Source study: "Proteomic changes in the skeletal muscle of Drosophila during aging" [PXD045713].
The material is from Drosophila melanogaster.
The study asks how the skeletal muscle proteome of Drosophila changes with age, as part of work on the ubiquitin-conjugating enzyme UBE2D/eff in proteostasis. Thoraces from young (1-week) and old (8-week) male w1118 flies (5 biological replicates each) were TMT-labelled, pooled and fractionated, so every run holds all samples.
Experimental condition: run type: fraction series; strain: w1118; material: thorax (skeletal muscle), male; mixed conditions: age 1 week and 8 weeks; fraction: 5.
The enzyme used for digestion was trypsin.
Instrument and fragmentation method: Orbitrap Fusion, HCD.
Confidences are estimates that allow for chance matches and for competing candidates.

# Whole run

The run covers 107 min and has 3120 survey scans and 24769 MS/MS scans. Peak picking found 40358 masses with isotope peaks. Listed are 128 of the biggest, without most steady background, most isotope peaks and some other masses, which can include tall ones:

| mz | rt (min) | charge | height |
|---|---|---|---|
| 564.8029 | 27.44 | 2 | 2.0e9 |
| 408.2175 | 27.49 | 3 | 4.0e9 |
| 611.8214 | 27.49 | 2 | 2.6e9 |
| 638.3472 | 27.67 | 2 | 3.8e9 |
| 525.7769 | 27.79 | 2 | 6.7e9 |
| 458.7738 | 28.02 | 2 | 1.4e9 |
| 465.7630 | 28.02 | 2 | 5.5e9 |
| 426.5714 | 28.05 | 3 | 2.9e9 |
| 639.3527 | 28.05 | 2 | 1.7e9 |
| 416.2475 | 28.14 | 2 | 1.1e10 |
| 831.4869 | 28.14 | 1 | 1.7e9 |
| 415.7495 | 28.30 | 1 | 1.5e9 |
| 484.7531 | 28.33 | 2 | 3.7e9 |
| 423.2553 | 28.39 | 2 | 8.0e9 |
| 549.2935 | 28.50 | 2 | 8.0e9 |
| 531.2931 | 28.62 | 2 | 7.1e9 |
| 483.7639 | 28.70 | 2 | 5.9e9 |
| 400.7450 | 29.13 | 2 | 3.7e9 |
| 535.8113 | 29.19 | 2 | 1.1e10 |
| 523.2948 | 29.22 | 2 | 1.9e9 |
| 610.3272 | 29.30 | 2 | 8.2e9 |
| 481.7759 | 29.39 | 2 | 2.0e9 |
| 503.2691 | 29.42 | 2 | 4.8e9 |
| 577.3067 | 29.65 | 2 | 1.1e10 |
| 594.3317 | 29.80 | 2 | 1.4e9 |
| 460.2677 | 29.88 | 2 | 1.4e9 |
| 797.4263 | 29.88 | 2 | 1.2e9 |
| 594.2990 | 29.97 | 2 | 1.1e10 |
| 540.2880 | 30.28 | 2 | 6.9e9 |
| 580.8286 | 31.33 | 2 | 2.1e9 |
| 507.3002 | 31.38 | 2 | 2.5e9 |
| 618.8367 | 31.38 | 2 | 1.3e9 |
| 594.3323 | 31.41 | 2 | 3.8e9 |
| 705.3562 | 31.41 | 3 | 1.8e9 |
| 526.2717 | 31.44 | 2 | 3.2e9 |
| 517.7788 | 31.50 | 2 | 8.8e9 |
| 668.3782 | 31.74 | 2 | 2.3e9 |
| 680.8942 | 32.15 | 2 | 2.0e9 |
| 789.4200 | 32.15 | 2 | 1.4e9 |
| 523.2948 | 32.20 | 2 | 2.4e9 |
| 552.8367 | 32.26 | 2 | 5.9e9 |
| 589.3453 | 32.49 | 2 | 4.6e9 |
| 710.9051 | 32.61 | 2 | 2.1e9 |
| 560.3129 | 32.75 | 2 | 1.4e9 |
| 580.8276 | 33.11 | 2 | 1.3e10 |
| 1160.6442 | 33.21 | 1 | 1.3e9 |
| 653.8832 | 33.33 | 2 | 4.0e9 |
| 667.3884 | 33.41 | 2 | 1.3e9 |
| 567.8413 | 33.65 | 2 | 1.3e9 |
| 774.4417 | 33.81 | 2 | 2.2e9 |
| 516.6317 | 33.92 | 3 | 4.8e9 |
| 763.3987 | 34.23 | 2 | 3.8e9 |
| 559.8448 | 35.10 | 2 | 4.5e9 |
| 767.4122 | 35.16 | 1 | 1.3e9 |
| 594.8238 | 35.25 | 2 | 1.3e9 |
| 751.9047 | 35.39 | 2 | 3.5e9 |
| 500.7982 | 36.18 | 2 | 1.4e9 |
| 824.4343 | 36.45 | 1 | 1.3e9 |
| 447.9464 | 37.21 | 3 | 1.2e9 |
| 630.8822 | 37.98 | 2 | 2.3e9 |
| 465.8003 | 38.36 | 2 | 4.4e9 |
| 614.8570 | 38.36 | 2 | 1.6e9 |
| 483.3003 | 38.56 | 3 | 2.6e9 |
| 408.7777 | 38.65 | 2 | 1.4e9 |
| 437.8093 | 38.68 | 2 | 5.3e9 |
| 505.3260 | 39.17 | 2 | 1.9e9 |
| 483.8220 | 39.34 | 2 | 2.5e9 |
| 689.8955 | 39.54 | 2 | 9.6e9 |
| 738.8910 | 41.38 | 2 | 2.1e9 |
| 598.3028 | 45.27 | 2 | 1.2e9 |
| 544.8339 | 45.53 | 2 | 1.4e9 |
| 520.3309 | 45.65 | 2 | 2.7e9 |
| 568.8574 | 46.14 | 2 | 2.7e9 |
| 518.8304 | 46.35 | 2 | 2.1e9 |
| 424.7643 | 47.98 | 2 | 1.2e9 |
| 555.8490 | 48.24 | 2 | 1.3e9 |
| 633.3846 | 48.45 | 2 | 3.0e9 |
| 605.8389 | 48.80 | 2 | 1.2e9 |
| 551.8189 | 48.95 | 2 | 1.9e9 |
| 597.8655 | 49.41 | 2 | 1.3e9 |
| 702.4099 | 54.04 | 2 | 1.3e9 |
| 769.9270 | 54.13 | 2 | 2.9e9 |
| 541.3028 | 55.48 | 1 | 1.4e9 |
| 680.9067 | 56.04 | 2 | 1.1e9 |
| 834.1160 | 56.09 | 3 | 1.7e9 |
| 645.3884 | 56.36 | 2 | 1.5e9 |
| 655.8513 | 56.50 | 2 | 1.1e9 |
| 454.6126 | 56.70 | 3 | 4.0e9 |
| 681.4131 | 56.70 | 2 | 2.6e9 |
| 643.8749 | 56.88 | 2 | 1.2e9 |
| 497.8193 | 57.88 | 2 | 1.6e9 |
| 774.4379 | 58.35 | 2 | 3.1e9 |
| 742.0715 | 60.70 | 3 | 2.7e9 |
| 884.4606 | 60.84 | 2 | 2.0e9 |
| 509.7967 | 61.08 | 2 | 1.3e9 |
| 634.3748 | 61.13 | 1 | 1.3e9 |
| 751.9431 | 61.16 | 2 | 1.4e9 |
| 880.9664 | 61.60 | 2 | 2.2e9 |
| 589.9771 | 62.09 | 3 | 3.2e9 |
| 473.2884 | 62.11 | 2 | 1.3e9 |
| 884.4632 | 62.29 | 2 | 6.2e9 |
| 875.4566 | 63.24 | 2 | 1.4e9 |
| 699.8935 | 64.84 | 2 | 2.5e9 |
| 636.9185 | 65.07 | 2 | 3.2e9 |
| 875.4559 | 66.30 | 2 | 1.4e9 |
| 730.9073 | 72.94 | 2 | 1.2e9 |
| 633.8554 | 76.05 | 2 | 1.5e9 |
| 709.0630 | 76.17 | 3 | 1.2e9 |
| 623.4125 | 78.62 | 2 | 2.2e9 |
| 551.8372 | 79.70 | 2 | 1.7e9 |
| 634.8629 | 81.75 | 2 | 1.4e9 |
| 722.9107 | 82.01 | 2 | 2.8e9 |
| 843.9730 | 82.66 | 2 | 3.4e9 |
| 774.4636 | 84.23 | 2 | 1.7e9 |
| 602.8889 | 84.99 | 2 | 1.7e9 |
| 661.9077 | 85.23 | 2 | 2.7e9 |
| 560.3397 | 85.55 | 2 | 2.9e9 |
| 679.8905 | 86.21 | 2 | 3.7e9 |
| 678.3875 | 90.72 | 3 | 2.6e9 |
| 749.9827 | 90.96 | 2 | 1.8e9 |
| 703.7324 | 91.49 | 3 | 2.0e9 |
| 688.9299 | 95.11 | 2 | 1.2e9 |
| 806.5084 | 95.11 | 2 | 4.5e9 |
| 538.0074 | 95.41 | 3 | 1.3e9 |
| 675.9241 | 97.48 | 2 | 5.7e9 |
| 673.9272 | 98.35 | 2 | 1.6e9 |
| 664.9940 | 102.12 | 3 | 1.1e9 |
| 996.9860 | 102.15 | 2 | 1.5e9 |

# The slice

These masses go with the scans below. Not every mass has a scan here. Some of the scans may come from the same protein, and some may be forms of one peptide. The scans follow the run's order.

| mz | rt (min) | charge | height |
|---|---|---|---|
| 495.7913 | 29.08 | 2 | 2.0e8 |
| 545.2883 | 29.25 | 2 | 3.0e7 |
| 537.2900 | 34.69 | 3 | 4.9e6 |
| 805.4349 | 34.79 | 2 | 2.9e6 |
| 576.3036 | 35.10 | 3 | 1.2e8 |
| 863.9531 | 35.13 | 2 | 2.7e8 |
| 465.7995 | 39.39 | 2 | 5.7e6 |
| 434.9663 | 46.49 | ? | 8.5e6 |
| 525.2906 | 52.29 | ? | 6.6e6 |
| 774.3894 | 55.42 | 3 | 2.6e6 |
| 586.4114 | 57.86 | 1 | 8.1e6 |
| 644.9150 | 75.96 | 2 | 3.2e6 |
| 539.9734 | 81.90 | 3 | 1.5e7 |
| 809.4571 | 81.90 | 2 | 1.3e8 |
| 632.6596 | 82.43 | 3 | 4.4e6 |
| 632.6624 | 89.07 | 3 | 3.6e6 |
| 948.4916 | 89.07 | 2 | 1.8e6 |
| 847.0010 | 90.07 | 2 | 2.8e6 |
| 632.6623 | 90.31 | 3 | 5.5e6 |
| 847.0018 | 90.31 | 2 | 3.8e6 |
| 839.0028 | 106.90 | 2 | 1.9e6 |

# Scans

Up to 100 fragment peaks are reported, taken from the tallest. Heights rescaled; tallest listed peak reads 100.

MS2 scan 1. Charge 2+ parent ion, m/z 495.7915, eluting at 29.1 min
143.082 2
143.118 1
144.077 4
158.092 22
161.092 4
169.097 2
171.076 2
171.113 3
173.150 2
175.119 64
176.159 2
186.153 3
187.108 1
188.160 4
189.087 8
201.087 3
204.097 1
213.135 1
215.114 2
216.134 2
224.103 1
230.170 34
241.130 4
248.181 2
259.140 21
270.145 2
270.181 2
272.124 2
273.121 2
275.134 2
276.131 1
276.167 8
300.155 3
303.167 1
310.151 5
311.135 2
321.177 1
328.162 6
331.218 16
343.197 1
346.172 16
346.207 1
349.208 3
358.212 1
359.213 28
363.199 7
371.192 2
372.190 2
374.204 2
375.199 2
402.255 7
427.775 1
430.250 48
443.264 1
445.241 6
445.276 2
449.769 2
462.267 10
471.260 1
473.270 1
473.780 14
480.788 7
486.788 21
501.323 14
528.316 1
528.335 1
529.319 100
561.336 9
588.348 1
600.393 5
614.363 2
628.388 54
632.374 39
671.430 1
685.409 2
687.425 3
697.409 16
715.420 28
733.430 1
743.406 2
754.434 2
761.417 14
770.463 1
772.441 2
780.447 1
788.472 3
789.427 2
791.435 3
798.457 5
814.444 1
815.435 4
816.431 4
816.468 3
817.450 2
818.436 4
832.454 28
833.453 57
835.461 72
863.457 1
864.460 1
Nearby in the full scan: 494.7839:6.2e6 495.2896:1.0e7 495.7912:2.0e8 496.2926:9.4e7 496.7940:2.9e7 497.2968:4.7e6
Interpreted peaks: 175.12 = y_1 +R | 276.17 = y_2 +T | 363.20 = y_3 +S | 462.27 = y_4 +V | 561.34 = y_5 +V | 632.37 = y_6 +A | 359.21 = b_1 +(tmt)-E | 430.25 = b_2 +A | 529.32 = b_3 +V | 628.39 = b_4 +V | 715.42 = b_5 +S | 816.47 = b_6 +T | 158.09 = y_1-NH3 | 259.14 = y_2-NH3 | 346.17 = y_3-NH3 | 445.24 = y_4-NH3 | 614.36 = y_6-H2O | 697.41 = b_5-H2O | 798.46 = b_6-H2O | 331.22 = a_1 | 402.26 = a_2 | 501.32 = a_3 | 600.39 = a_4 | 687.43 = a_5 | 788.47 = a_6 | 486.79 = p-H2O^2 | 143.12 = AV-CO internal | 161.09 = ST-CO internal | 169.10 = VS-H2O internal | 171.08 = ST-H2O internal | 171.11 = AV internal | 187.11 = VS internal | 189.09 = ST internal | 270.18 = AVV internal | 230.17 = cleaved tag
Peptide matches:
- (tmt)-EAVVSTR (0.99)

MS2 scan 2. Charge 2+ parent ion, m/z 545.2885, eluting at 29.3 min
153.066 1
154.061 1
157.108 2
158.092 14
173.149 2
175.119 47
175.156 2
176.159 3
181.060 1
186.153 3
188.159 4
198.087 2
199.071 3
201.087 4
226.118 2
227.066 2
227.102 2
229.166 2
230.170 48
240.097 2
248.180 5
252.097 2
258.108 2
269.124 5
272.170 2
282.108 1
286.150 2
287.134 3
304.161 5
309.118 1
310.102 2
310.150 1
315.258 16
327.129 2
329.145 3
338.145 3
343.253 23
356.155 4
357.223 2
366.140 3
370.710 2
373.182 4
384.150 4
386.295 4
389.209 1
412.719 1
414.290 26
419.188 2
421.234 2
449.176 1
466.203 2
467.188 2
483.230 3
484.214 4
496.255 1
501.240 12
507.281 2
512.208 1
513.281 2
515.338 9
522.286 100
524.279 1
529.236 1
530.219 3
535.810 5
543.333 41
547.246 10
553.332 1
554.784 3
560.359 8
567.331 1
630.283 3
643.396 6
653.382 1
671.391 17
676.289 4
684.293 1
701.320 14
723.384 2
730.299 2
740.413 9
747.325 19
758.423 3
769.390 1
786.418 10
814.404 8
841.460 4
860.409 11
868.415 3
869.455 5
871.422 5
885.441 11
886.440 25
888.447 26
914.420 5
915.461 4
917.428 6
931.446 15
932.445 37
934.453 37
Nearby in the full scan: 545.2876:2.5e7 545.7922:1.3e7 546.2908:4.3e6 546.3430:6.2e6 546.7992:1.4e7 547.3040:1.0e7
Interpreted peaks: 175.12 = y_1 +R | 304.16 = y_2 +E | 547.25 = y_4 +EN | 676.29 = y_5 +E | 747.33 = y_6 +A | 343.25 = b_1 +(tmt)-L | 414.29 = b_2 +A | 543.33 = b_3 +E | 786.42 = b_5 +EN | 915.46 = b_6 +E | 157.11 = y_1-H2O | 158.09 = y_1-NH3 | 286.15 = y_2-H2O | 287.13 = y_2-NH3 | 529.24 = y_4-H2O | 530.22 = y_4-NH3 | 730.30 = y_6-NH3 | 769.39 = b_5-NH3 | 315.26 = a_1 | 386.30 = a_2 | 515.34 = a_3 | 758.42 = a_5 | 230.17 = cleaved tag
Peptide matches:
- (tmt)-LAEENER (0.60)

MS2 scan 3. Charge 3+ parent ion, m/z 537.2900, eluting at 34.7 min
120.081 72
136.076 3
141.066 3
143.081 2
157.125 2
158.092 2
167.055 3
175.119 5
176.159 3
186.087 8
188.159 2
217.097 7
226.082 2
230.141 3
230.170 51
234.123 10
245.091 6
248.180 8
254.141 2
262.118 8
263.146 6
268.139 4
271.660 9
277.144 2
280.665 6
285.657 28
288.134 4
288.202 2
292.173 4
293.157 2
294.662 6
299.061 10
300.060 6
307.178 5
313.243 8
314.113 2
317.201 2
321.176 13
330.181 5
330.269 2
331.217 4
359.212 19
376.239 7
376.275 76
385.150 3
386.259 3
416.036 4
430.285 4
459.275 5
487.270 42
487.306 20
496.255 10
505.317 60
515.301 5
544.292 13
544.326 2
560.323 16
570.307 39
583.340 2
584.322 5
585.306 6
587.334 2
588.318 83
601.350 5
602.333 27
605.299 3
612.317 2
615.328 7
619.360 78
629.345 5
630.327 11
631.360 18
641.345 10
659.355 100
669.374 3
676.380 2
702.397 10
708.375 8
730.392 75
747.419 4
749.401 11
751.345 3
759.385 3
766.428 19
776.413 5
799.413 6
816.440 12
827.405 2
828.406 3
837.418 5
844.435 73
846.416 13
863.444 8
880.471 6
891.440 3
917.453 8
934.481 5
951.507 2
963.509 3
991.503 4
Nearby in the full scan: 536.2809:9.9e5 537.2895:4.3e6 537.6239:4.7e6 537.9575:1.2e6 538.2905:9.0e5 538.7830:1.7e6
Interpreted peaks: 376.28 = y_1 +K(tmt) | 505.32 = y_2 +E | 619.36 = y_3 +N | 766.43 = y_4 +F | 880.47 = y_5 +N | 951.51 = y_6 +A | 359.21 = b_1 +(tmt)-E | 487.27 = b_2 +Q | 588.32 = b_3 +T | 659.36 = b_4 +A | 730.39 = b_5 +A | 844.44 = b_6 +N | 991.50 = b_7 +F | 487.31 = y_2-H2O | 601.35 = y_3-H2O | 602.33 = y_3-NH3 | 749.40 = y_4-NH3 | 863.44 = y_5-NH3 | 934.48 = y_6-NH3 | 570.31 = b_3-H2O | 641.35 = b_4-H2O | 827.41 = b_6-NH3 | 331.22 = a_1 | 459.28 = a_2 | 560.32 = a_3 | 631.36 = a_4 | 702.40 = a_5 | 816.44 = a_6 | 963.51 = a_7 | 143.08 = AA internal | 158.09 = AN-CO internal | 186.09 = AN internal | 234.12 = NF-CO internal | 262.12 = NF internal | 120.08 = imm. F | 230.17 = cleaved tag
Peptide matches:
- (tmt)-EQTAANFNEK(tmt) (0.99)

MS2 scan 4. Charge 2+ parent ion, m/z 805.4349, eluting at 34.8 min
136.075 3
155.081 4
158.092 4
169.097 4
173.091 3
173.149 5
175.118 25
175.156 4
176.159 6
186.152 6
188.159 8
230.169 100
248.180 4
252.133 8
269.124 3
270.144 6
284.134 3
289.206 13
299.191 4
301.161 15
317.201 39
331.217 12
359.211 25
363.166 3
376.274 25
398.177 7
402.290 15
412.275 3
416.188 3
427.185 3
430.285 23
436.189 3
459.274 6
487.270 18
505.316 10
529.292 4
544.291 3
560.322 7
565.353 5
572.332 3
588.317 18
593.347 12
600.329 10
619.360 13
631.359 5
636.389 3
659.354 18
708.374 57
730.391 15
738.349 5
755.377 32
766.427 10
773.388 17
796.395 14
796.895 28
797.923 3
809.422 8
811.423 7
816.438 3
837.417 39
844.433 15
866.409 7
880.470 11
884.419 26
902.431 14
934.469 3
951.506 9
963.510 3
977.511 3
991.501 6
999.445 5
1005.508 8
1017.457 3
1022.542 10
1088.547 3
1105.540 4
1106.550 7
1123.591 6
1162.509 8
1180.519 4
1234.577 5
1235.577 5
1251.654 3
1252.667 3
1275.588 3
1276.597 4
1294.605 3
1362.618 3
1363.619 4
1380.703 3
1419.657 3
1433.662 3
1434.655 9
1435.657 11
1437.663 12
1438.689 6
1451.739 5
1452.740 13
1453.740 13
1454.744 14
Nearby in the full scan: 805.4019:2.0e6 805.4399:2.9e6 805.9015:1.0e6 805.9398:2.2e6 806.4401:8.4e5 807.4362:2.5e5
The same neutral mass as scan 3, at another charge and at about the same time. Recurring here: that scan's b_6, b_7, y_1, y_2, y_3, y_4, y_5 and y_6.
Interpreted peaks: 376.27 = y_1 +K(tmt) | 505.32 = y_2 +E | 619.36 = y_3 +N | 766.43 = y_4 +F | 880.47 = y_5 +N | 951.51 = y_6 +A | 1022.54 = y_7 +A | 1123.59 = y_8 +T | 1251.65 = y_9 +Q | 359.21 = b_1 +(tmt)-E | 487.27 = b_2 +Q | 588.32 = b_3 +T | 659.35 = b_4 +A | 730.39 = b_5 +A | 844.43 = b_6 +N | 991.50 = b_7 +F | 1105.54 = b_8 +N | 1234.58 = b_9 +E | 1005.51 = y_7-NH3 | 331.22 = a_1 | 459.27 = a_2 | 560.32 = a_3 | 631.36 = a_4 | 816.44 = a_6 | 963.51 = a_7 | 230.17 = cleaved tag | 1235.58 = b_9 13C | 1252.67 = y_9 13C
Peptide matches:
- (tmt)-EQTAANFNEK(tmt) (0.99)

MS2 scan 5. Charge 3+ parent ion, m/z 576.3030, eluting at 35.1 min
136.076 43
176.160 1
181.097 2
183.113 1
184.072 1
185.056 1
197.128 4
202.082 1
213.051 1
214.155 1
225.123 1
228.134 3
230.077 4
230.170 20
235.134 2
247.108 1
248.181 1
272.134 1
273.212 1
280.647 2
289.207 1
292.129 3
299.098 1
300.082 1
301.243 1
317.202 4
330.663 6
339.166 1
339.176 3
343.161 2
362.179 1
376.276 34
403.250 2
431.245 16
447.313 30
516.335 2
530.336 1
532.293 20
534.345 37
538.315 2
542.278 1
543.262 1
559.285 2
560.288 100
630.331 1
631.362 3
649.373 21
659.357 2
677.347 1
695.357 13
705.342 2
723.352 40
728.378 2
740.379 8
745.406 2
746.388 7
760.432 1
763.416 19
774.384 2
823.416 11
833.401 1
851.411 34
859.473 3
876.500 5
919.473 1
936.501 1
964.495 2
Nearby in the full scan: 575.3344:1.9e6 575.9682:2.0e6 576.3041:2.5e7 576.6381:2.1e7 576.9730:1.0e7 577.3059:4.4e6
Interpreted peaks: 376.28 = y_1 +K(tmt) | 447.31 = y_2 +A | 534.35 = y_3 +S | 649.37 = y_4 +D | 763.42 = y_5 +N | 876.50 = y_6 +L | 317.20 = b_1 +(tmt)-S | 431.25 = b_2 +N | 560.29 = b_3 +E | 723.35 = b_4 +Y | 851.41 = b_5 +Q | 964.50 = b_6 +L | 516.34 = y_3-H2O | 631.36 = y_4-H2O | 745.41 = y_5-H2O | 746.39 = y_5-NH3 | 859.47 = y_6-NH3 | 542.28 = b_3-H2O | 543.26 = b_3-NH3 | 705.34 = b_4-H2O | 833.40 = b_5-H2O | 289.21 = a_1 | 403.25 = a_2 | 532.29 = a_3 | 695.36 = a_4 | 823.42 = a_5 | 936.50 = a_6 | 202.08 = ND-CO internal | 228.13 = LN internal | 230.08 = ND internal | 292.13 = YQ internal | 343.16 = LND internal | 136.08 = imm. Y | 230.17 = cleaved tag
Peptide matches:
- (tmt)-SNEYQLNDSAK(tmt) (0.99)

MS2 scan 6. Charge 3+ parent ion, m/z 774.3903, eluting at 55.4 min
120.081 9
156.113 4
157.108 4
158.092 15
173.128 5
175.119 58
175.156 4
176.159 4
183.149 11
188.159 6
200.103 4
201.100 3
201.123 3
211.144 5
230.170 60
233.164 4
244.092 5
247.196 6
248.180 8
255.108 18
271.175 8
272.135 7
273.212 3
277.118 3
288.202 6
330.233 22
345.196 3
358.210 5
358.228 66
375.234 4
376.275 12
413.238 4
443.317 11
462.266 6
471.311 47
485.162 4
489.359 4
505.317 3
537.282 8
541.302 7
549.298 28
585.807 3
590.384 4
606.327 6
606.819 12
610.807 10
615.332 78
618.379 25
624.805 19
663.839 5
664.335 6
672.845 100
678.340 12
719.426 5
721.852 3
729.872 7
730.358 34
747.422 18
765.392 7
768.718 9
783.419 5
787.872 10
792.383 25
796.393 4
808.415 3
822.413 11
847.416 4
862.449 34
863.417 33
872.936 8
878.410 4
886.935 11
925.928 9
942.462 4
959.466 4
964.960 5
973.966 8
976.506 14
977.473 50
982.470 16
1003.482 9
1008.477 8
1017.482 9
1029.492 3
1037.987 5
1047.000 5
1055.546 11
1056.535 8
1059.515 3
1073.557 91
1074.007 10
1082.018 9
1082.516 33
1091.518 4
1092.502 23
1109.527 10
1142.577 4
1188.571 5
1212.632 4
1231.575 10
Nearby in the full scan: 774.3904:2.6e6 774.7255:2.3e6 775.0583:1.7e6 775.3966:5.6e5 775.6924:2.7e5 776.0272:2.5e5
Interpreted peaks: 175.12 = y_1 +R | 288.20 = y_2 +L | 375.23 = y_3 +S | 462.27 = y_4 +S | 549.30 = y_5 +S | 678.34 = y_6 +E | 792.38 = y_7 +N | 863.42 = y_8 +A | 976.51 = y_9 +L | 1073.56 = y_10 +P | 537.28 = y_10^2 | 615.33 = y_11^2 +R | 672.85 = y_12^2 +D | 730.36 = y_13^2 +D | 787.87 = y_14^2 +D | 925.93 = y_16^2 +FE | 982.47 = y_17^2 +I | 358.23 = b_1 +(tmt)-Q | 471.31 = b_2 +I | 618.38 = b_3 +F | 747.42 = b_4 +E | 862.45 = b_5 +D | 977.47 = b_6 +D | 1092.50 = b_7 +D | 624.81 = b_8^2 +R | 729.87 = b_10^2 +PL | 765.39 = b_11^2 +A | 822.41 = b_12^2 +N | 886.94 = b_13^2 +E | 973.97 = b_15^2 +SS | 1017.48 = b_16^2 +S | 157.11 = y_1-H2O | 158.09 = y_1-NH3 | 271.18 = y_2-NH3 | 358.21 = y_3-NH3 | 1055.55 = y_10-H2O | 1056.54 = y_10-NH3 | 1212.63 = y_11-NH3 | 606.33 = y_11-H2O^2 | 606.82 = y_11-NH3^2 | 663.84 = y_12-H2O^2 | 721.85 = y_13-NH3^2 | 959.47 = b_6-H2O | 1231.58 = b_8-NH3 | 964.96 = b_15-H2O^2 | 1008.48 = b_16-H2O^2 | 330.23 = a_1 | 443.32 = a_2 | 590.38 = a_3 | 719.43 = a_4 | 768.72 = p-NH3^3 | 173.13 = SL-CO internal | 183.15 = PL-CO internal | 201.12 = SL internal | 211.14 = PL internal | 244.09 = NE internal | 272.14 = DR internal | 277.12 = FE internal | 120.08 = imm. F | 230.17 = cleaved tag | 664.34 = y_12-H2O^2 13C
Peptide matches:
- (tmt)-QIFEDDDRPLANESSSLR (0.99)

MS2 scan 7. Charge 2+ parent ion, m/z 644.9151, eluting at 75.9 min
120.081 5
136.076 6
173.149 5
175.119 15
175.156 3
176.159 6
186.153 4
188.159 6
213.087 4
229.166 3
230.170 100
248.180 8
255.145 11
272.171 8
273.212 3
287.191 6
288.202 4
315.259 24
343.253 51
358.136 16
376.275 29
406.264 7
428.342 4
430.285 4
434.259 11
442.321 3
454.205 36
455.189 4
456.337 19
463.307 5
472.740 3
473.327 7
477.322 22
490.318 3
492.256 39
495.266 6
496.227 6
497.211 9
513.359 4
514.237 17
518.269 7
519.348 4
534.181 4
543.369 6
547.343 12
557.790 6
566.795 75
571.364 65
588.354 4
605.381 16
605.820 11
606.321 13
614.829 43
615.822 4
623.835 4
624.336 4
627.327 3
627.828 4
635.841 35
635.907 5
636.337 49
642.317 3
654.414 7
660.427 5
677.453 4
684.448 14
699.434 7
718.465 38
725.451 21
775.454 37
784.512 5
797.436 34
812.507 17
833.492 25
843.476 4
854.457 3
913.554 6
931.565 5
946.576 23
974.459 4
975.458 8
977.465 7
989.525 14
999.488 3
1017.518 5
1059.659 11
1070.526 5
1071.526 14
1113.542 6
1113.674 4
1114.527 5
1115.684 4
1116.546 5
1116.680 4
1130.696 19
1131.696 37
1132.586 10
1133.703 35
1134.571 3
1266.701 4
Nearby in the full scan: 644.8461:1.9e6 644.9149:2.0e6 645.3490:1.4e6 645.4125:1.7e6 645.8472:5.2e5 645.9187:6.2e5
Interpreted peaks: 376.28 = y_1 +K(tmt) | 477.32 = y_2 +T | 605.38 = y_3 +Q | 718.47 = y_4 +L | 833.49 = y_5 +D | 946.58 = y_6 +I | 343.25 = b_1 +(tmt)-L | 456.34 = b_2 +I | 571.36 = b_3 +D | 684.45 = b_4 +L | 812.51 = b_5 +Q | 913.55 = b_6 +T | 588.35 = y_3-NH3 | 315.26 = a_1 | 428.34 = a_2 | 543.37 = a_3 | 784.51 = a_5 | 635.91 = p-H2O^2 | 230.17 = cleaved tag
Peptide matches:
- (tmt)-LIDLQTK(tmt) (0.90)

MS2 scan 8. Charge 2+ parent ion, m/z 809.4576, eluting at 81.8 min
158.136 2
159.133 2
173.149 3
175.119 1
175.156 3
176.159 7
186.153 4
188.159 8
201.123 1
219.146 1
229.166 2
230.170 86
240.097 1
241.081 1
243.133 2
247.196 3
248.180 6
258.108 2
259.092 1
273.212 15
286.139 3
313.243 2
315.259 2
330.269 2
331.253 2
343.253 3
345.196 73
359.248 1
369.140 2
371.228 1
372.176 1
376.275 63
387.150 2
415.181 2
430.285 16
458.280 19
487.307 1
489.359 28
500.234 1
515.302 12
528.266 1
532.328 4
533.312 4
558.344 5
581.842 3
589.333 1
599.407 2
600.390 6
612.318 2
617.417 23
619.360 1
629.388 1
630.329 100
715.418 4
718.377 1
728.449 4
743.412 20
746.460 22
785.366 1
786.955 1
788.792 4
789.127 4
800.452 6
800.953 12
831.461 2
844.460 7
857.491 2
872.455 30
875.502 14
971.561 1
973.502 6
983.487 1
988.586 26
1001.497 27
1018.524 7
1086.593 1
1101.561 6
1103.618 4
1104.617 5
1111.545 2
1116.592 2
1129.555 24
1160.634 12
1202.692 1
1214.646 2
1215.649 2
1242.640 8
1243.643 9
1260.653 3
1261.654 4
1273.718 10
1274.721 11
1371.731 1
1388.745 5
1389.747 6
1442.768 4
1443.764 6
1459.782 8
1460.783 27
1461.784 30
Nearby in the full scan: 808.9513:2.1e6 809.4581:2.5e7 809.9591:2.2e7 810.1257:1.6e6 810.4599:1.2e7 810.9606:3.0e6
Interpreted peaks: 376.28 = y_1 +K(tmt) | 489.36 = y_2 +L | 617.42 = y_3 +Q | 746.46 = y_4 +E | 875.50 = y_5 +E | 988.59 = y_6 +L | 1103.62 = y_7 +D | 1160.63 = y_8 +G | 1273.72 = y_9 +L | 345.20 = b_1 +(tmt)-D | 458.28 = b_2 +L | 515.30 = b_3 +G | 630.33 = b_4 +D | 743.41 = b_5 +L | 872.46 = b_6 +E | 1001.50 = b_7 +E | 1129.56 = b_8 +Q | 1242.64 = b_9 +L | 359.25 = y_1-NH3 | 599.41 = y_3-H2O | 600.39 = y_3-NH3 | 728.45 = y_4-H2O | 857.49 = y_5-H2O | 971.56 = y_6-NH3 | 1086.59 = y_7-NH3 | 612.32 = b_4-H2O | 983.49 = b_7-H2O | 1111.55 = b_8-H2O | 430.29 = a_2 | 487.31 = a_3 | 715.42 = a_5 | 844.46 = a_6 | 973.50 = a_7 | 1101.56 = a_8 | 1214.65 = a_9 | 800.45 = p-H2O^2 | 240.10 = EQ-H2O internal | 241.08 = EE-H2O internal | 243.13 = LE internal | 258.11 = EQ internal | 259.09 = EE internal | 286.14 = LGD internal | 369.14 = EEQ-H2O internal | 372.18 = LEE internal | 387.15 = EEQ internal | 415.18 = GDLE internal | 500.23 = LEEQ internal | 230.17 = cleaved tag | 1104.62 = y_7 13C | 1215.65 = a_9 13C | 1243.64 = b_9 13C | 1274.72 = y_9 13C
Peptide matches:
- (tmt)-DLGDLEEQLK(tmt) (0.99)

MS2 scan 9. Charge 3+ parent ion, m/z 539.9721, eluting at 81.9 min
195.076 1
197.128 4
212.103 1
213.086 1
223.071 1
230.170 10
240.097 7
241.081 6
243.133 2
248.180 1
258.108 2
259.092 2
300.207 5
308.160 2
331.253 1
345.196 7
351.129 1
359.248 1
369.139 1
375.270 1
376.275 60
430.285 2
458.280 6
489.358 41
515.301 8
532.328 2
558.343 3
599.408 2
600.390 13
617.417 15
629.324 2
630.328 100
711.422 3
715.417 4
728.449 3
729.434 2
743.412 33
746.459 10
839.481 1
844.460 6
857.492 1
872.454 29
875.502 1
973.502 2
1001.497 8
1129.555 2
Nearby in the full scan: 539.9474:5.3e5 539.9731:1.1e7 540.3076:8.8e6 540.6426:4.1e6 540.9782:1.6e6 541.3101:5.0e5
The same neutral mass as scan 8, at another charge and at about the same time. The peaks in common include scan 8's b_6, b_7, b_8, y_1, y_2, y_3, y_4 and y_5.
Interpreted peaks: 376.28 = y_1 +K(tmt) | 489.36 = y_2 +L | 617.42 = y_3 +Q | 746.46 = y_4 +E | 875.50 = y_5 +E | 345.20 = b_1 +(tmt)-D | 458.28 = b_2 +L | 515.30 = b_3 +G | 630.33 = b_4 +D | 743.41 = b_5 +L | 872.45 = b_6 +E | 1001.50 = b_7 +E | 1129.56 = b_8 +Q | 359.25 = y_1-NH3 | 599.41 = y_3-H2O | 600.39 = y_3-NH3 | 728.45 = y_4-H2O | 729.43 = y_4-NH3 | 857.49 = y_5-H2O | 430.29 = a_2 | 715.42 = a_5 | 844.46 = a_6 | 973.50 = a_7 | 240.10 = EQ-H2O internal | 241.08 = EE-H2O internal | 243.13 = LE internal | 258.11 = EQ internal | 259.09 = EE internal | 230.17 = cleaved tag
Peptide matches:
- (tmt)-DLGDLEEQLK(tmt) (0.99)

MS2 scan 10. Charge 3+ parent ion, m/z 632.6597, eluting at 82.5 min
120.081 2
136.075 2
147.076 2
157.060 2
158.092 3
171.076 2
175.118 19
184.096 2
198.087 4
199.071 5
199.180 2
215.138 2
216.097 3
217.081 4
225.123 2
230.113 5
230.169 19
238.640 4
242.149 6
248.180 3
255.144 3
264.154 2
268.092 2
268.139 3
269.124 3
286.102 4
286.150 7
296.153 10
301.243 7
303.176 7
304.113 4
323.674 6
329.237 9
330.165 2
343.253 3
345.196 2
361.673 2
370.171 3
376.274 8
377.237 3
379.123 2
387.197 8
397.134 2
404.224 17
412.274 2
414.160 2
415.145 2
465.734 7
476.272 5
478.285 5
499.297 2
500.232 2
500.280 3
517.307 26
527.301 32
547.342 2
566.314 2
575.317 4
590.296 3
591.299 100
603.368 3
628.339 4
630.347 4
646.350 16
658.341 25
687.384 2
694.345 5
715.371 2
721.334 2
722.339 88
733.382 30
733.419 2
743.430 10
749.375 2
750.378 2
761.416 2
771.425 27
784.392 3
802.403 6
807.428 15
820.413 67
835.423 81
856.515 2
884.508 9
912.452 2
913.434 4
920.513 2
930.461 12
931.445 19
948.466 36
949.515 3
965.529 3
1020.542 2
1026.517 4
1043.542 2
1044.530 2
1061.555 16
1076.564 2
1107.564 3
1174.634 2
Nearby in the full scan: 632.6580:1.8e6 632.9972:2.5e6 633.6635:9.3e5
Interpreted peaks: 175.12 = y_1 +R | 303.18 = y_2 +Q | 404.22 = y_3 +T | 517.31 = y_4 +L | 646.35 = y_5 +E | 733.38 = y_6 +S | 820.41 = y_7 +S | 948.47 = y_8 +Q | 1061.56 = y_9 +L | 1174.63 = y_10 +L | 329.24 = b_1 +(tmt)-V | 476.27 = b_2 +M(ox) | 591.30 = b_3 +D | 722.34 = b_4 +M | 835.42 = b_5 +L | 1076.56 = b_7 +LQ | 158.09 = y_1-NH3 | 286.15 = y_2-NH3 | 387.20 = y_3-NH3 | 499.30 = y_4-H2O | 500.28 = y_4-NH3 | 628.34 = y_5-H2O | 715.37 = y_6-H2O | 802.40 = y_7-H2O | 930.46 = y_8-H2O | 931.45 = y_8-NH3 | 465.73 = y_8-H2O^2 | 1043.54 = y_9-H2O | 1044.53 = y_9-NH3 | 412.27 = b_2-CH4SO | 527.30 = b_3-CH4SO | 658.34 = b_4-CH4SO | 771.43 = b_5-CH4SO | 884.51 = b_6-CH4SO | 301.24 = a_1 | 694.35 = a_4 | 807.43 = a_5 | 198.09 = QS-H2O internal | 199.07 = SE-H2O internal | 215.14 = LT internal | 216.10 = QS internal | 217.08 = SE internal | 230.11 = TQ internal | 242.15 = LQ internal | 286.10 = SSE-H2O internal | 304.11 = SSE internal | 330.17 = SEL internal | 230.17 = cleaved tag
Peptide matches:
- (tmt)-VM(ox)DMLLQSSELTQR (0.99)

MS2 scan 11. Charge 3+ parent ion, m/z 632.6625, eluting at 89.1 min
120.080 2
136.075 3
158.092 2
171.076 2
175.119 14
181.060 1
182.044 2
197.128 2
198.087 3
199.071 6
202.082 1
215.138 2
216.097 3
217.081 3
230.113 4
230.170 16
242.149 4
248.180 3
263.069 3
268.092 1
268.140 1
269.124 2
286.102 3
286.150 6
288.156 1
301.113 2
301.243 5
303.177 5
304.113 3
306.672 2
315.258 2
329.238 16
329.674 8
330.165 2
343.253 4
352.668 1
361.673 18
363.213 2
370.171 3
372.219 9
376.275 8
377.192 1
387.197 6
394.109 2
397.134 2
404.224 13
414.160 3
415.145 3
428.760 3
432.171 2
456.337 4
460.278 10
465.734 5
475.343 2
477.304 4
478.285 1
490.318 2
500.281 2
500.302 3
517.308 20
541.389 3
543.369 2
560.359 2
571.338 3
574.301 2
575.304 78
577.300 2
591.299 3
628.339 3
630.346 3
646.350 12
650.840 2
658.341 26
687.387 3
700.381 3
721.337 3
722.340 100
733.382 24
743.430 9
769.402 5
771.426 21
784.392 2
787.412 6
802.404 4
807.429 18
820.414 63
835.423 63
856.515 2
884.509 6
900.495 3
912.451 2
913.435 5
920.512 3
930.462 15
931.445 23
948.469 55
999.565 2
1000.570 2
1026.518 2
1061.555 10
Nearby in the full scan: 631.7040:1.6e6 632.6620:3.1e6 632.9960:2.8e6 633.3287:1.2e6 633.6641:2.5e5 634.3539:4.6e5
The same precursor as scan 10, but 7 min later. A modification may sit on another residue here, which would move the fragments between the two sites. Shared peaks include scan 10's y_2, y_3, y_4, y_5, y_6, y_7, y_8 and y_9.
Interpreted peaks: 175.12 = y_1 +R | 303.18 = y_2 +Q | 404.22 = y_3 +T | 517.31 = y_4 +L | 646.35 = y_5 +E | 733.38 = y_6 +S | 820.41 = y_7 +S | 948.47 = y_8 +Q | 1061.56 = y_9 +L | 329.24 = b_1 +(tmt)-V | 460.28 = b_2 +M | 575.30 = b_3 +D | 722.34 = b_4 +M(ox) | 835.42 = b_5 +L | 158.09 = y_1-NH3 | 286.15 = y_2-NH3 | 387.20 = y_3-NH3 | 500.28 = y_4-NH3 | 628.34 = y_5-H2O | 802.40 = y_7-H2O | 930.46 = y_8-H2O | 931.45 = y_8-NH3 | 465.73 = y_8-H2O^2 | 658.34 = b_4-CH4SO | 771.43 = b_5-CH4SO | 884.51 = b_6-CH4SO | 301.24 = a_1 | 807.43 = a_5 | 197.13 = LT-H2O internal | 198.09 = QS-H2O internal | 199.07 = SE-H2O internal | 215.14 = LT internal | 216.10 = QS internal | 217.08 = SE internal | 230.11 = TQ internal | 242.15 = LQ internal | 263.07 = DM(ox) internal | 286.10 = SSE-H2O internal | 304.11 = SSE internal | 330.17 = SEL internal | 394.11 = MDM(ox) internal | 432.17 = QSSE internal | 230.17 = cleaved tag
Peptide matches:
- (tmt)-VMDM(ox)LLQSSELTQR (0.99)

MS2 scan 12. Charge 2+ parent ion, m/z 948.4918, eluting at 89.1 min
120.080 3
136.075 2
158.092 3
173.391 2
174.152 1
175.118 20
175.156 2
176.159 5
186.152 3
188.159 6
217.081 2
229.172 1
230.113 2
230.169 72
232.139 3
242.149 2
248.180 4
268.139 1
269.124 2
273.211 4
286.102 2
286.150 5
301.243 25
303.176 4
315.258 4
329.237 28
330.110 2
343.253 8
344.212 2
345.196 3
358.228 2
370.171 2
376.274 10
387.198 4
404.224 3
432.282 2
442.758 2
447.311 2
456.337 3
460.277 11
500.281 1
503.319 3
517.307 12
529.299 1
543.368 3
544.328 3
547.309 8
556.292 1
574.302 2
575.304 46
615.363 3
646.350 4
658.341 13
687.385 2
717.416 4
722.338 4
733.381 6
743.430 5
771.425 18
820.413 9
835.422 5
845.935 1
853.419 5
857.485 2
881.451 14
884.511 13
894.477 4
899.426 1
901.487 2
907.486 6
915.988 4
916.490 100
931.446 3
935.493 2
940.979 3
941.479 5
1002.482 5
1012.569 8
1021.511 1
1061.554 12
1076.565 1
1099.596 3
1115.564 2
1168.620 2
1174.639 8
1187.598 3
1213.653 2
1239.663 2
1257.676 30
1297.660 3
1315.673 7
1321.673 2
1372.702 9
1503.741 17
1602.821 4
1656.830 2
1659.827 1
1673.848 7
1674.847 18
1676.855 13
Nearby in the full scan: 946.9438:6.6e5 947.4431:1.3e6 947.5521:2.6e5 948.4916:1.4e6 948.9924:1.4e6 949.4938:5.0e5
Same neutral mass as scan 11, at another charge and at about the same time. The peaks in common include scan 11's y_1, y_2, y_3, y_4, y_5, y_6, y_7 and y_9.
Interpreted peaks: 175.12 = y_1 +R | 303.18 = y_2 +Q | 404.22 = y_3 +T | 517.31 = y_4 +L | 646.35 = y_5 +E | 733.38 = y_6 +S | 820.41 = y_7 +S | 1061.55 = y_9 +LQ | 1174.64 = y_10 +L | 1321.67 = y_11 +M(ox) | 329.24 = b_1 +(tmt)-V | 460.28 = b_2 +M | 575.30 = b_3 +D | 722.34 = b_4 +M(ox) | 835.42 = b_5 +L | 1076.57 = b_7 +LQ | 158.09 = y_1-NH3 | 286.15 = y_2-NH3 | 387.20 = y_3-NH3 | 500.28 = y_4-NH3 | 931.45 = y_8-NH3 | 1257.68 = y_11-CH4SO | 1372.70 = y_12-CH4SO | 1503.74 = y_13-CH4SO | 658.34 = b_4-CH4SO | 771.43 = b_5-CH4SO | 884.51 = b_6-CH4SO | 1012.57 = b_7-CH4SO | 1099.60 = b_8-CH4SO | 1315.67 = b_10-CH4SO | 301.24 = a_1 | 432.28 = a_2 | 547.31 = a_3 | 916.49 = p-CH4SO^2 | 230.17 = cleaved tag
Peptide matches:
- (tmt)-VMDM(ox)LLQSSELTQR (0.99)

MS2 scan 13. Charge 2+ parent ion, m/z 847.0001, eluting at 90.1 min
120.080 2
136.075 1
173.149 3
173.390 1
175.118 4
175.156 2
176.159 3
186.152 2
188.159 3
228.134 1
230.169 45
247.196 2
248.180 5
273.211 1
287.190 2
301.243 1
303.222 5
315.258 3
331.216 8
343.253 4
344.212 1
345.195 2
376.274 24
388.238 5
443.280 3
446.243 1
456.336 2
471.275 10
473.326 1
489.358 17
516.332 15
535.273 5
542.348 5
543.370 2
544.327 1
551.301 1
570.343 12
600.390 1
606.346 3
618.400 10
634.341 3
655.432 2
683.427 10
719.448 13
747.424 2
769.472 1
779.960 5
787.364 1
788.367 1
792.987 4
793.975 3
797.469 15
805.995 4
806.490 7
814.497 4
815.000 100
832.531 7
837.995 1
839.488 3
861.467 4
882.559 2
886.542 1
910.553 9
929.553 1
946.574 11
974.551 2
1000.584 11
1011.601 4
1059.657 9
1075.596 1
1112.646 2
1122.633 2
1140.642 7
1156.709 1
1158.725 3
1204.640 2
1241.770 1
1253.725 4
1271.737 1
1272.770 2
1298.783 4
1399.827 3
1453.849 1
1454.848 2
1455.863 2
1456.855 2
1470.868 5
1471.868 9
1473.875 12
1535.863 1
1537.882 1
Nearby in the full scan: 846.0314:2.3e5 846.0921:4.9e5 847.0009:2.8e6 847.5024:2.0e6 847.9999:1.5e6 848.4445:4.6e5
Interpreted peaks: 376.27 = y_1 +K(tmt) | 489.36 = y_2 +L | 618.40 = y_3 +E | 719.45 = y_4 +T | 832.53 = y_5 +I | 946.57 = y_6 +N | 1059.66 = y_7 +L | 1158.73 = y_8 +V | 331.22 = b_1 +(tmt)-T | 388.24 = b_2 +G | 535.27 = b_3 +M(ox) | 634.34 = b_4 +V | 747.42 = b_5 +L | 861.47 = b_6 +N | 974.55 = b_7 +I | 1075.60 = b_8 +T | 1204.64 = b_9 +E | 600.39 = y_3-H2O | 929.55 = y_6-NH3 | 1241.77 = y_9-CH4SO | 1298.78 = y_10-CH4SO | 471.28 = b_3-CH4SO | 570.34 = b_4-CH4SO | 683.43 = b_5-CH4SO | 797.47 = b_6-CH4SO | 910.55 = b_7-CH4SO | 1011.60 = b_8-CH4SO | 1140.64 = b_9-CH4SO | 1253.73 = b_10-CH4SO | 303.22 = a_1 | 606.35 = a_4 | 815.00 = p-CH4SO^2 | 838.00 = p-H2O^2 | 230.17 = cleaved tag
Peptide matches:
- (tmt)-TGM(ox)VLNITELK(tmt) (0.99)

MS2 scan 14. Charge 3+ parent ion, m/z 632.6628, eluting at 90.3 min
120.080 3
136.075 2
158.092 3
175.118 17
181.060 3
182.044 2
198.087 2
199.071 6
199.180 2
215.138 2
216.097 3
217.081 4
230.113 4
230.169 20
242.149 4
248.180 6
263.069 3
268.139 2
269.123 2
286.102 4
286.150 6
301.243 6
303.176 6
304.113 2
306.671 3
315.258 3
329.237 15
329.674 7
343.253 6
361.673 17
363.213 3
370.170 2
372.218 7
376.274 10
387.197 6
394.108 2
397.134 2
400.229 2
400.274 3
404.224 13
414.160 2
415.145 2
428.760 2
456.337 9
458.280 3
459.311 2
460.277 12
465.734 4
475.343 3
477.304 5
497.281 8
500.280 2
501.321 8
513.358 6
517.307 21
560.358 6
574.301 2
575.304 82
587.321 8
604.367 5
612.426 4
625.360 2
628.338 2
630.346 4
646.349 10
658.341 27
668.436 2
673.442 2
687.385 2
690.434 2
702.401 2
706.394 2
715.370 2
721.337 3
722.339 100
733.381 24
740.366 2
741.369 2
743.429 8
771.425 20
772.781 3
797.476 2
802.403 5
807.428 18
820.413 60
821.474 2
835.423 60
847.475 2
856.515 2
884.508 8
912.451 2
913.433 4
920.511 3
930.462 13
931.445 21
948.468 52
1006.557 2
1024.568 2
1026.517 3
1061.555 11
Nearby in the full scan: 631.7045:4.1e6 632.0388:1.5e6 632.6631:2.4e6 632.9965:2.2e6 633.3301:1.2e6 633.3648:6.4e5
The same precursor as scan 11. Shared peaks include that scan's y_2, y_3, y_4, y_5, y_6, y_7, y_8 and y_9.
Interpreted peaks: 175.12 = y_1 +R | 303.18 = y_2 +Q | 404.22 = y_3 +T | 517.31 = y_4 +L | 646.35 = y_5 +E | 733.38 = y_6 +S | 820.41 = y_7 +S | 948.47 = y_8 +Q | 1061.56 = y_9 +L | 329.24 = b_1 +(tmt)-V | 460.28 = b_2 +M | 575.30 = b_3 +D | 722.34 = b_4 +M(ox) | 835.42 = b_5 +L | 158.09 = y_1-NH3 | 286.15 = y_2-NH3 | 387.20 = y_3-NH3 | 500.28 = y_4-NH3 | 628.34 = y_5-H2O | 715.37 = y_6-H2O | 802.40 = y_7-H2O | 930.46 = y_8-H2O | 931.45 = y_8-NH3 | 465.73 = y_8-H2O^2 | 658.34 = b_4-CH4SO | 771.43 = b_5-CH4SO | 884.51 = b_6-CH4SO | 301.24 = a_1 | 807.43 = a_5 | 198.09 = QS-H2O internal | 199.07 = SE-H2O internal | 215.14 = LT internal | 216.10 = QS internal | 217.08 = SE internal | 230.11 = TQ internal | 242.15 = LQ internal | 263.07 = DM(ox) internal | 286.10 = SSE-H2O internal | 304.11 = SSE internal | 394.11 = MDM(ox) internal | 230.17 = cleaved tag
Peptide matches:
- (tmt)-VMDM(ox)LLQSSELTQR (0.99)

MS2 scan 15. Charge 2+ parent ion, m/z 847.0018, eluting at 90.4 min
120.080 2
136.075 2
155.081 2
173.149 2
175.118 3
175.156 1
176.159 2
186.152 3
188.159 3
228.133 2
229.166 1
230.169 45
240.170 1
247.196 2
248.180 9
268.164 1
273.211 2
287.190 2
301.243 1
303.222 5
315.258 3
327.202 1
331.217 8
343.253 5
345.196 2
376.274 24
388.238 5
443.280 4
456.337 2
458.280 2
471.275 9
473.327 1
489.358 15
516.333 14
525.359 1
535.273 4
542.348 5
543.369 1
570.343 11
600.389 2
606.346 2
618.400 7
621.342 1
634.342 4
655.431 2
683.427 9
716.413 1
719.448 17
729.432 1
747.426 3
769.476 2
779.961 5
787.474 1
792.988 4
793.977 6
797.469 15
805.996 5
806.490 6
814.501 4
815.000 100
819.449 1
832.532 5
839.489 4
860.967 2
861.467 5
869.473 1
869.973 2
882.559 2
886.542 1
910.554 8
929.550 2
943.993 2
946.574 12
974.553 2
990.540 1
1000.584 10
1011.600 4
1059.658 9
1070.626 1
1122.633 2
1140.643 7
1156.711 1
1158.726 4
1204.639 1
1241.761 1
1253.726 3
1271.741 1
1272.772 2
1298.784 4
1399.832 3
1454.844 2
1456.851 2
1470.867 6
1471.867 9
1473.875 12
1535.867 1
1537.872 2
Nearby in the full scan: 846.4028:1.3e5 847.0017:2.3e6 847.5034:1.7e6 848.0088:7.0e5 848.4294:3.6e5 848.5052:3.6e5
The same precursor as scan 13 and at about the same time. Recurring here: that scan's y_1, y_2, y_3, y_4, y_5, y_6, y_7 and y_8.
Interpreted peaks: 376.27 = y_1 +K(tmt) | 489.36 = y_2 +L | 618.40 = y_3 +E | 719.45 = y_4 +T | 832.53 = y_5 +I | 946.57 = y_6 +N | 1059.66 = y_7 +L | 1158.73 = y_8 +V | 331.22 = b_1 +(tmt)-T | 388.24 = b_2 +G | 535.27 = b_3 +M(ox) | 634.34 = b_4 +V | 747.43 = b_5 +L | 861.47 = b_6 +N | 974.55 = b_7 +I | 1204.64 = b_9 +TE | 600.39 = y_3-H2O | 929.55 = y_6-NH3 | 1241.76 = y_9-CH4SO | 1298.78 = y_10-CH4SO | 471.28 = b_3-CH4SO | 570.34 = b_4-CH4SO | 683.43 = b_5-CH4SO | 797.47 = b_6-CH4SO | 910.55 = b_7-CH4SO | 1011.60 = b_8-CH4SO | 1140.64 = b_9-CH4SO | 1253.73 = b_10-CH4SO | 303.22 = a_1 | 606.35 = a_4 | 815.00 = p-CH4SO^2 | 327.20 = VLN internal | 230.17 = cleaved tag
Peptide matches:
- (tmt)-TGM(ox)VLNITELK(tmt) (0.99)

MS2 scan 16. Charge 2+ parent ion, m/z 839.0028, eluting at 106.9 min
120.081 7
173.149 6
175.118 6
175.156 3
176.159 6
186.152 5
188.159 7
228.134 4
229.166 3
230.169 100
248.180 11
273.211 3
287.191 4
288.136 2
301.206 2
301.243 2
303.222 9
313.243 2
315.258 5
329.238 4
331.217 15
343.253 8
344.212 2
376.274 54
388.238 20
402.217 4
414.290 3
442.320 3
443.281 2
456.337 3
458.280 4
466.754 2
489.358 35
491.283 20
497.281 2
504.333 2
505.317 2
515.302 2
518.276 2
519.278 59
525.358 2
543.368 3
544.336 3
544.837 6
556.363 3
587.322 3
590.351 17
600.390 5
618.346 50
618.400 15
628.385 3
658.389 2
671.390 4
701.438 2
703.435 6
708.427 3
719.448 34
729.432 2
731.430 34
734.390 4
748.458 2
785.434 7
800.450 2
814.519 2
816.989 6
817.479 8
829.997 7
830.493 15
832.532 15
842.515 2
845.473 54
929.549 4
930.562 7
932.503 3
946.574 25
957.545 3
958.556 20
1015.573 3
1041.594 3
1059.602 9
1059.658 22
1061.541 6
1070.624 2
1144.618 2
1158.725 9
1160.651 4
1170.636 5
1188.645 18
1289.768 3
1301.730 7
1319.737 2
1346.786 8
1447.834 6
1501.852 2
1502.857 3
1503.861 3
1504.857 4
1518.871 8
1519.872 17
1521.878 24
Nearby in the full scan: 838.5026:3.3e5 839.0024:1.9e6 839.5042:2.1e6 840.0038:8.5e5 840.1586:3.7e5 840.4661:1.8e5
Relative to scan 13, this peptide measures about 15.99 Da lighter. Shared peaks include scan 13's y_1, y_2, y_3, y_4, y_5, y_6, y_7 and y_8. Moved by the same mass: scan 13's b_3 to 519.28, b_4 to 618.35, b_5 to 731.43, b_6 to 845.47, b_7 to 958.56.
Interpreted peaks: 376.27 = y_1 +K(tmt) | 489.36 = y_2 +L | 618.40 = y_3 +E | 719.45 = y_4 +T | 832.53 = y_5 +I | 946.57 = y_6 +N | 1059.66 = y_7 +L | 1158.73 = y_8 +V | 1289.77 = y_9 +M | 1346.79 = y_10 +G | 331.22 = b_1 +(tmt)-T | 388.24 = b_2 +G | 519.28 = b_3 +M | 618.35 = b_4 +V | 731.43 = b_5 +L | 845.47 = b_6 +N | 958.56 = b_7 +I | 1059.60 = b_8 +T | 1188.65 = b_9 +E | 1301.73 = b_10 +L | 600.39 = y_3-H2O | 701.44 = y_4-H2O | 814.52 = y_5-H2O | 929.55 = y_6-NH3 | 1041.59 = b_8-H2O | 1170.64 = b_9-H2O | 303.22 = a_1 | 491.28 = a_3 | 590.35 = a_4 | 703.44 = a_5 | 817.48 = a_6 | 930.56 = a_7 | 1160.65 = a_9 | 830.00 = p-H2O^2 | 830.49 = p-NH3^2 | 228.13 = LN internal | 288.14 = GMV internal | 230.17 = cleaved tag
Peptide matches:
- (tmt)-TGMVLNITELK(tmt) (0.99)

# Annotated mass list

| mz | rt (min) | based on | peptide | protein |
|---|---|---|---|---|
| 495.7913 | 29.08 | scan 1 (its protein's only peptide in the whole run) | (tmt)-EAVVSTR | U6 snRNA-associated Sm-like protein LSm2 (Q9VTW6) (rests on one peptide) |
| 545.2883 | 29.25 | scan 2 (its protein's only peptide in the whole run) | (tmt)-LAEENER (uncertain) | Cul4, if the peptide is right (rests on one peptide) |
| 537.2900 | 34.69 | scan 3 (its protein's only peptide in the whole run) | (tmt)-EQTAANFNEK(tmt) | Pex5 (rests on one peptide) |
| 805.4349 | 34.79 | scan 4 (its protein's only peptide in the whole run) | (tmt)-EQTAANFNEK(tmt) | Pex5 (rests on one peptide) |
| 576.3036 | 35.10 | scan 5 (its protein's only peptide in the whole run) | (tmt)-SNEYQLNDSAK(tmt) | Galphao (rests on one peptide) |
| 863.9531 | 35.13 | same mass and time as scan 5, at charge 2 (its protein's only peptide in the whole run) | (tmt)-SNEYQLNDSAK(tmt) | Galphao (rests on one peptide) |
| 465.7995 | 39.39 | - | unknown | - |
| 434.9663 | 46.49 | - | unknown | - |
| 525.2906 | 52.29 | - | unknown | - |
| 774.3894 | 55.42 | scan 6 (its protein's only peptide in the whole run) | (tmt)-QIFEDDDRPLANESSSLR | GH18625p (Q9W3Z4) (rests on one peptide) |
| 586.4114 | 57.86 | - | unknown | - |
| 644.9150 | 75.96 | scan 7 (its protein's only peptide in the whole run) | (tmt)-LIDLQTK(tmt) | LD24318p (Q9VAF2) (rests on one peptide) |
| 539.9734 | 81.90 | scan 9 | (tmt)-DLGDLEEQLK(tmt) | Gcat |
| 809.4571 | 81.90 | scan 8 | (tmt)-DLGDLEEQLK(tmt) | Gcat |
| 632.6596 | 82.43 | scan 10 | (tmt)-VM(ox)DMLLQSSELTQR | Gcat |
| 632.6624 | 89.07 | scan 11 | (tmt)-VMDM(ox)LLQSSELTQR | Gcat |
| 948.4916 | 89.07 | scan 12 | (tmt)-VMDM(ox)LLQSSELTQR | Gcat |
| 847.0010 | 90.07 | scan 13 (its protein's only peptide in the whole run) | (tmt)-TGM(ox)VLNITELK(tmt) | pr (rests on one peptide) |
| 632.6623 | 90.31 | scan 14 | (tmt)-VMDM(ox)LLQSSELTQR | Gcat |
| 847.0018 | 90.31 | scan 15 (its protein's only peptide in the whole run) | (tmt)-TGM(ox)VLNITELK(tmt) | pr (rests on one peptide) |
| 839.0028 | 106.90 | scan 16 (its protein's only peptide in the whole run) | (tmt)-TGMVLNITELK(tmt) | pr (rests on one peptide) |

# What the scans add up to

- Scans 8, 9, 10, 11, 12 and 14: 2 peptides of 2-amino-3-ketobutyrate coenzyme A ligase, mitochondrial (Gcat, Q9VTN9). These scans cover residues 179-188 and 307-320 of its 417 residues.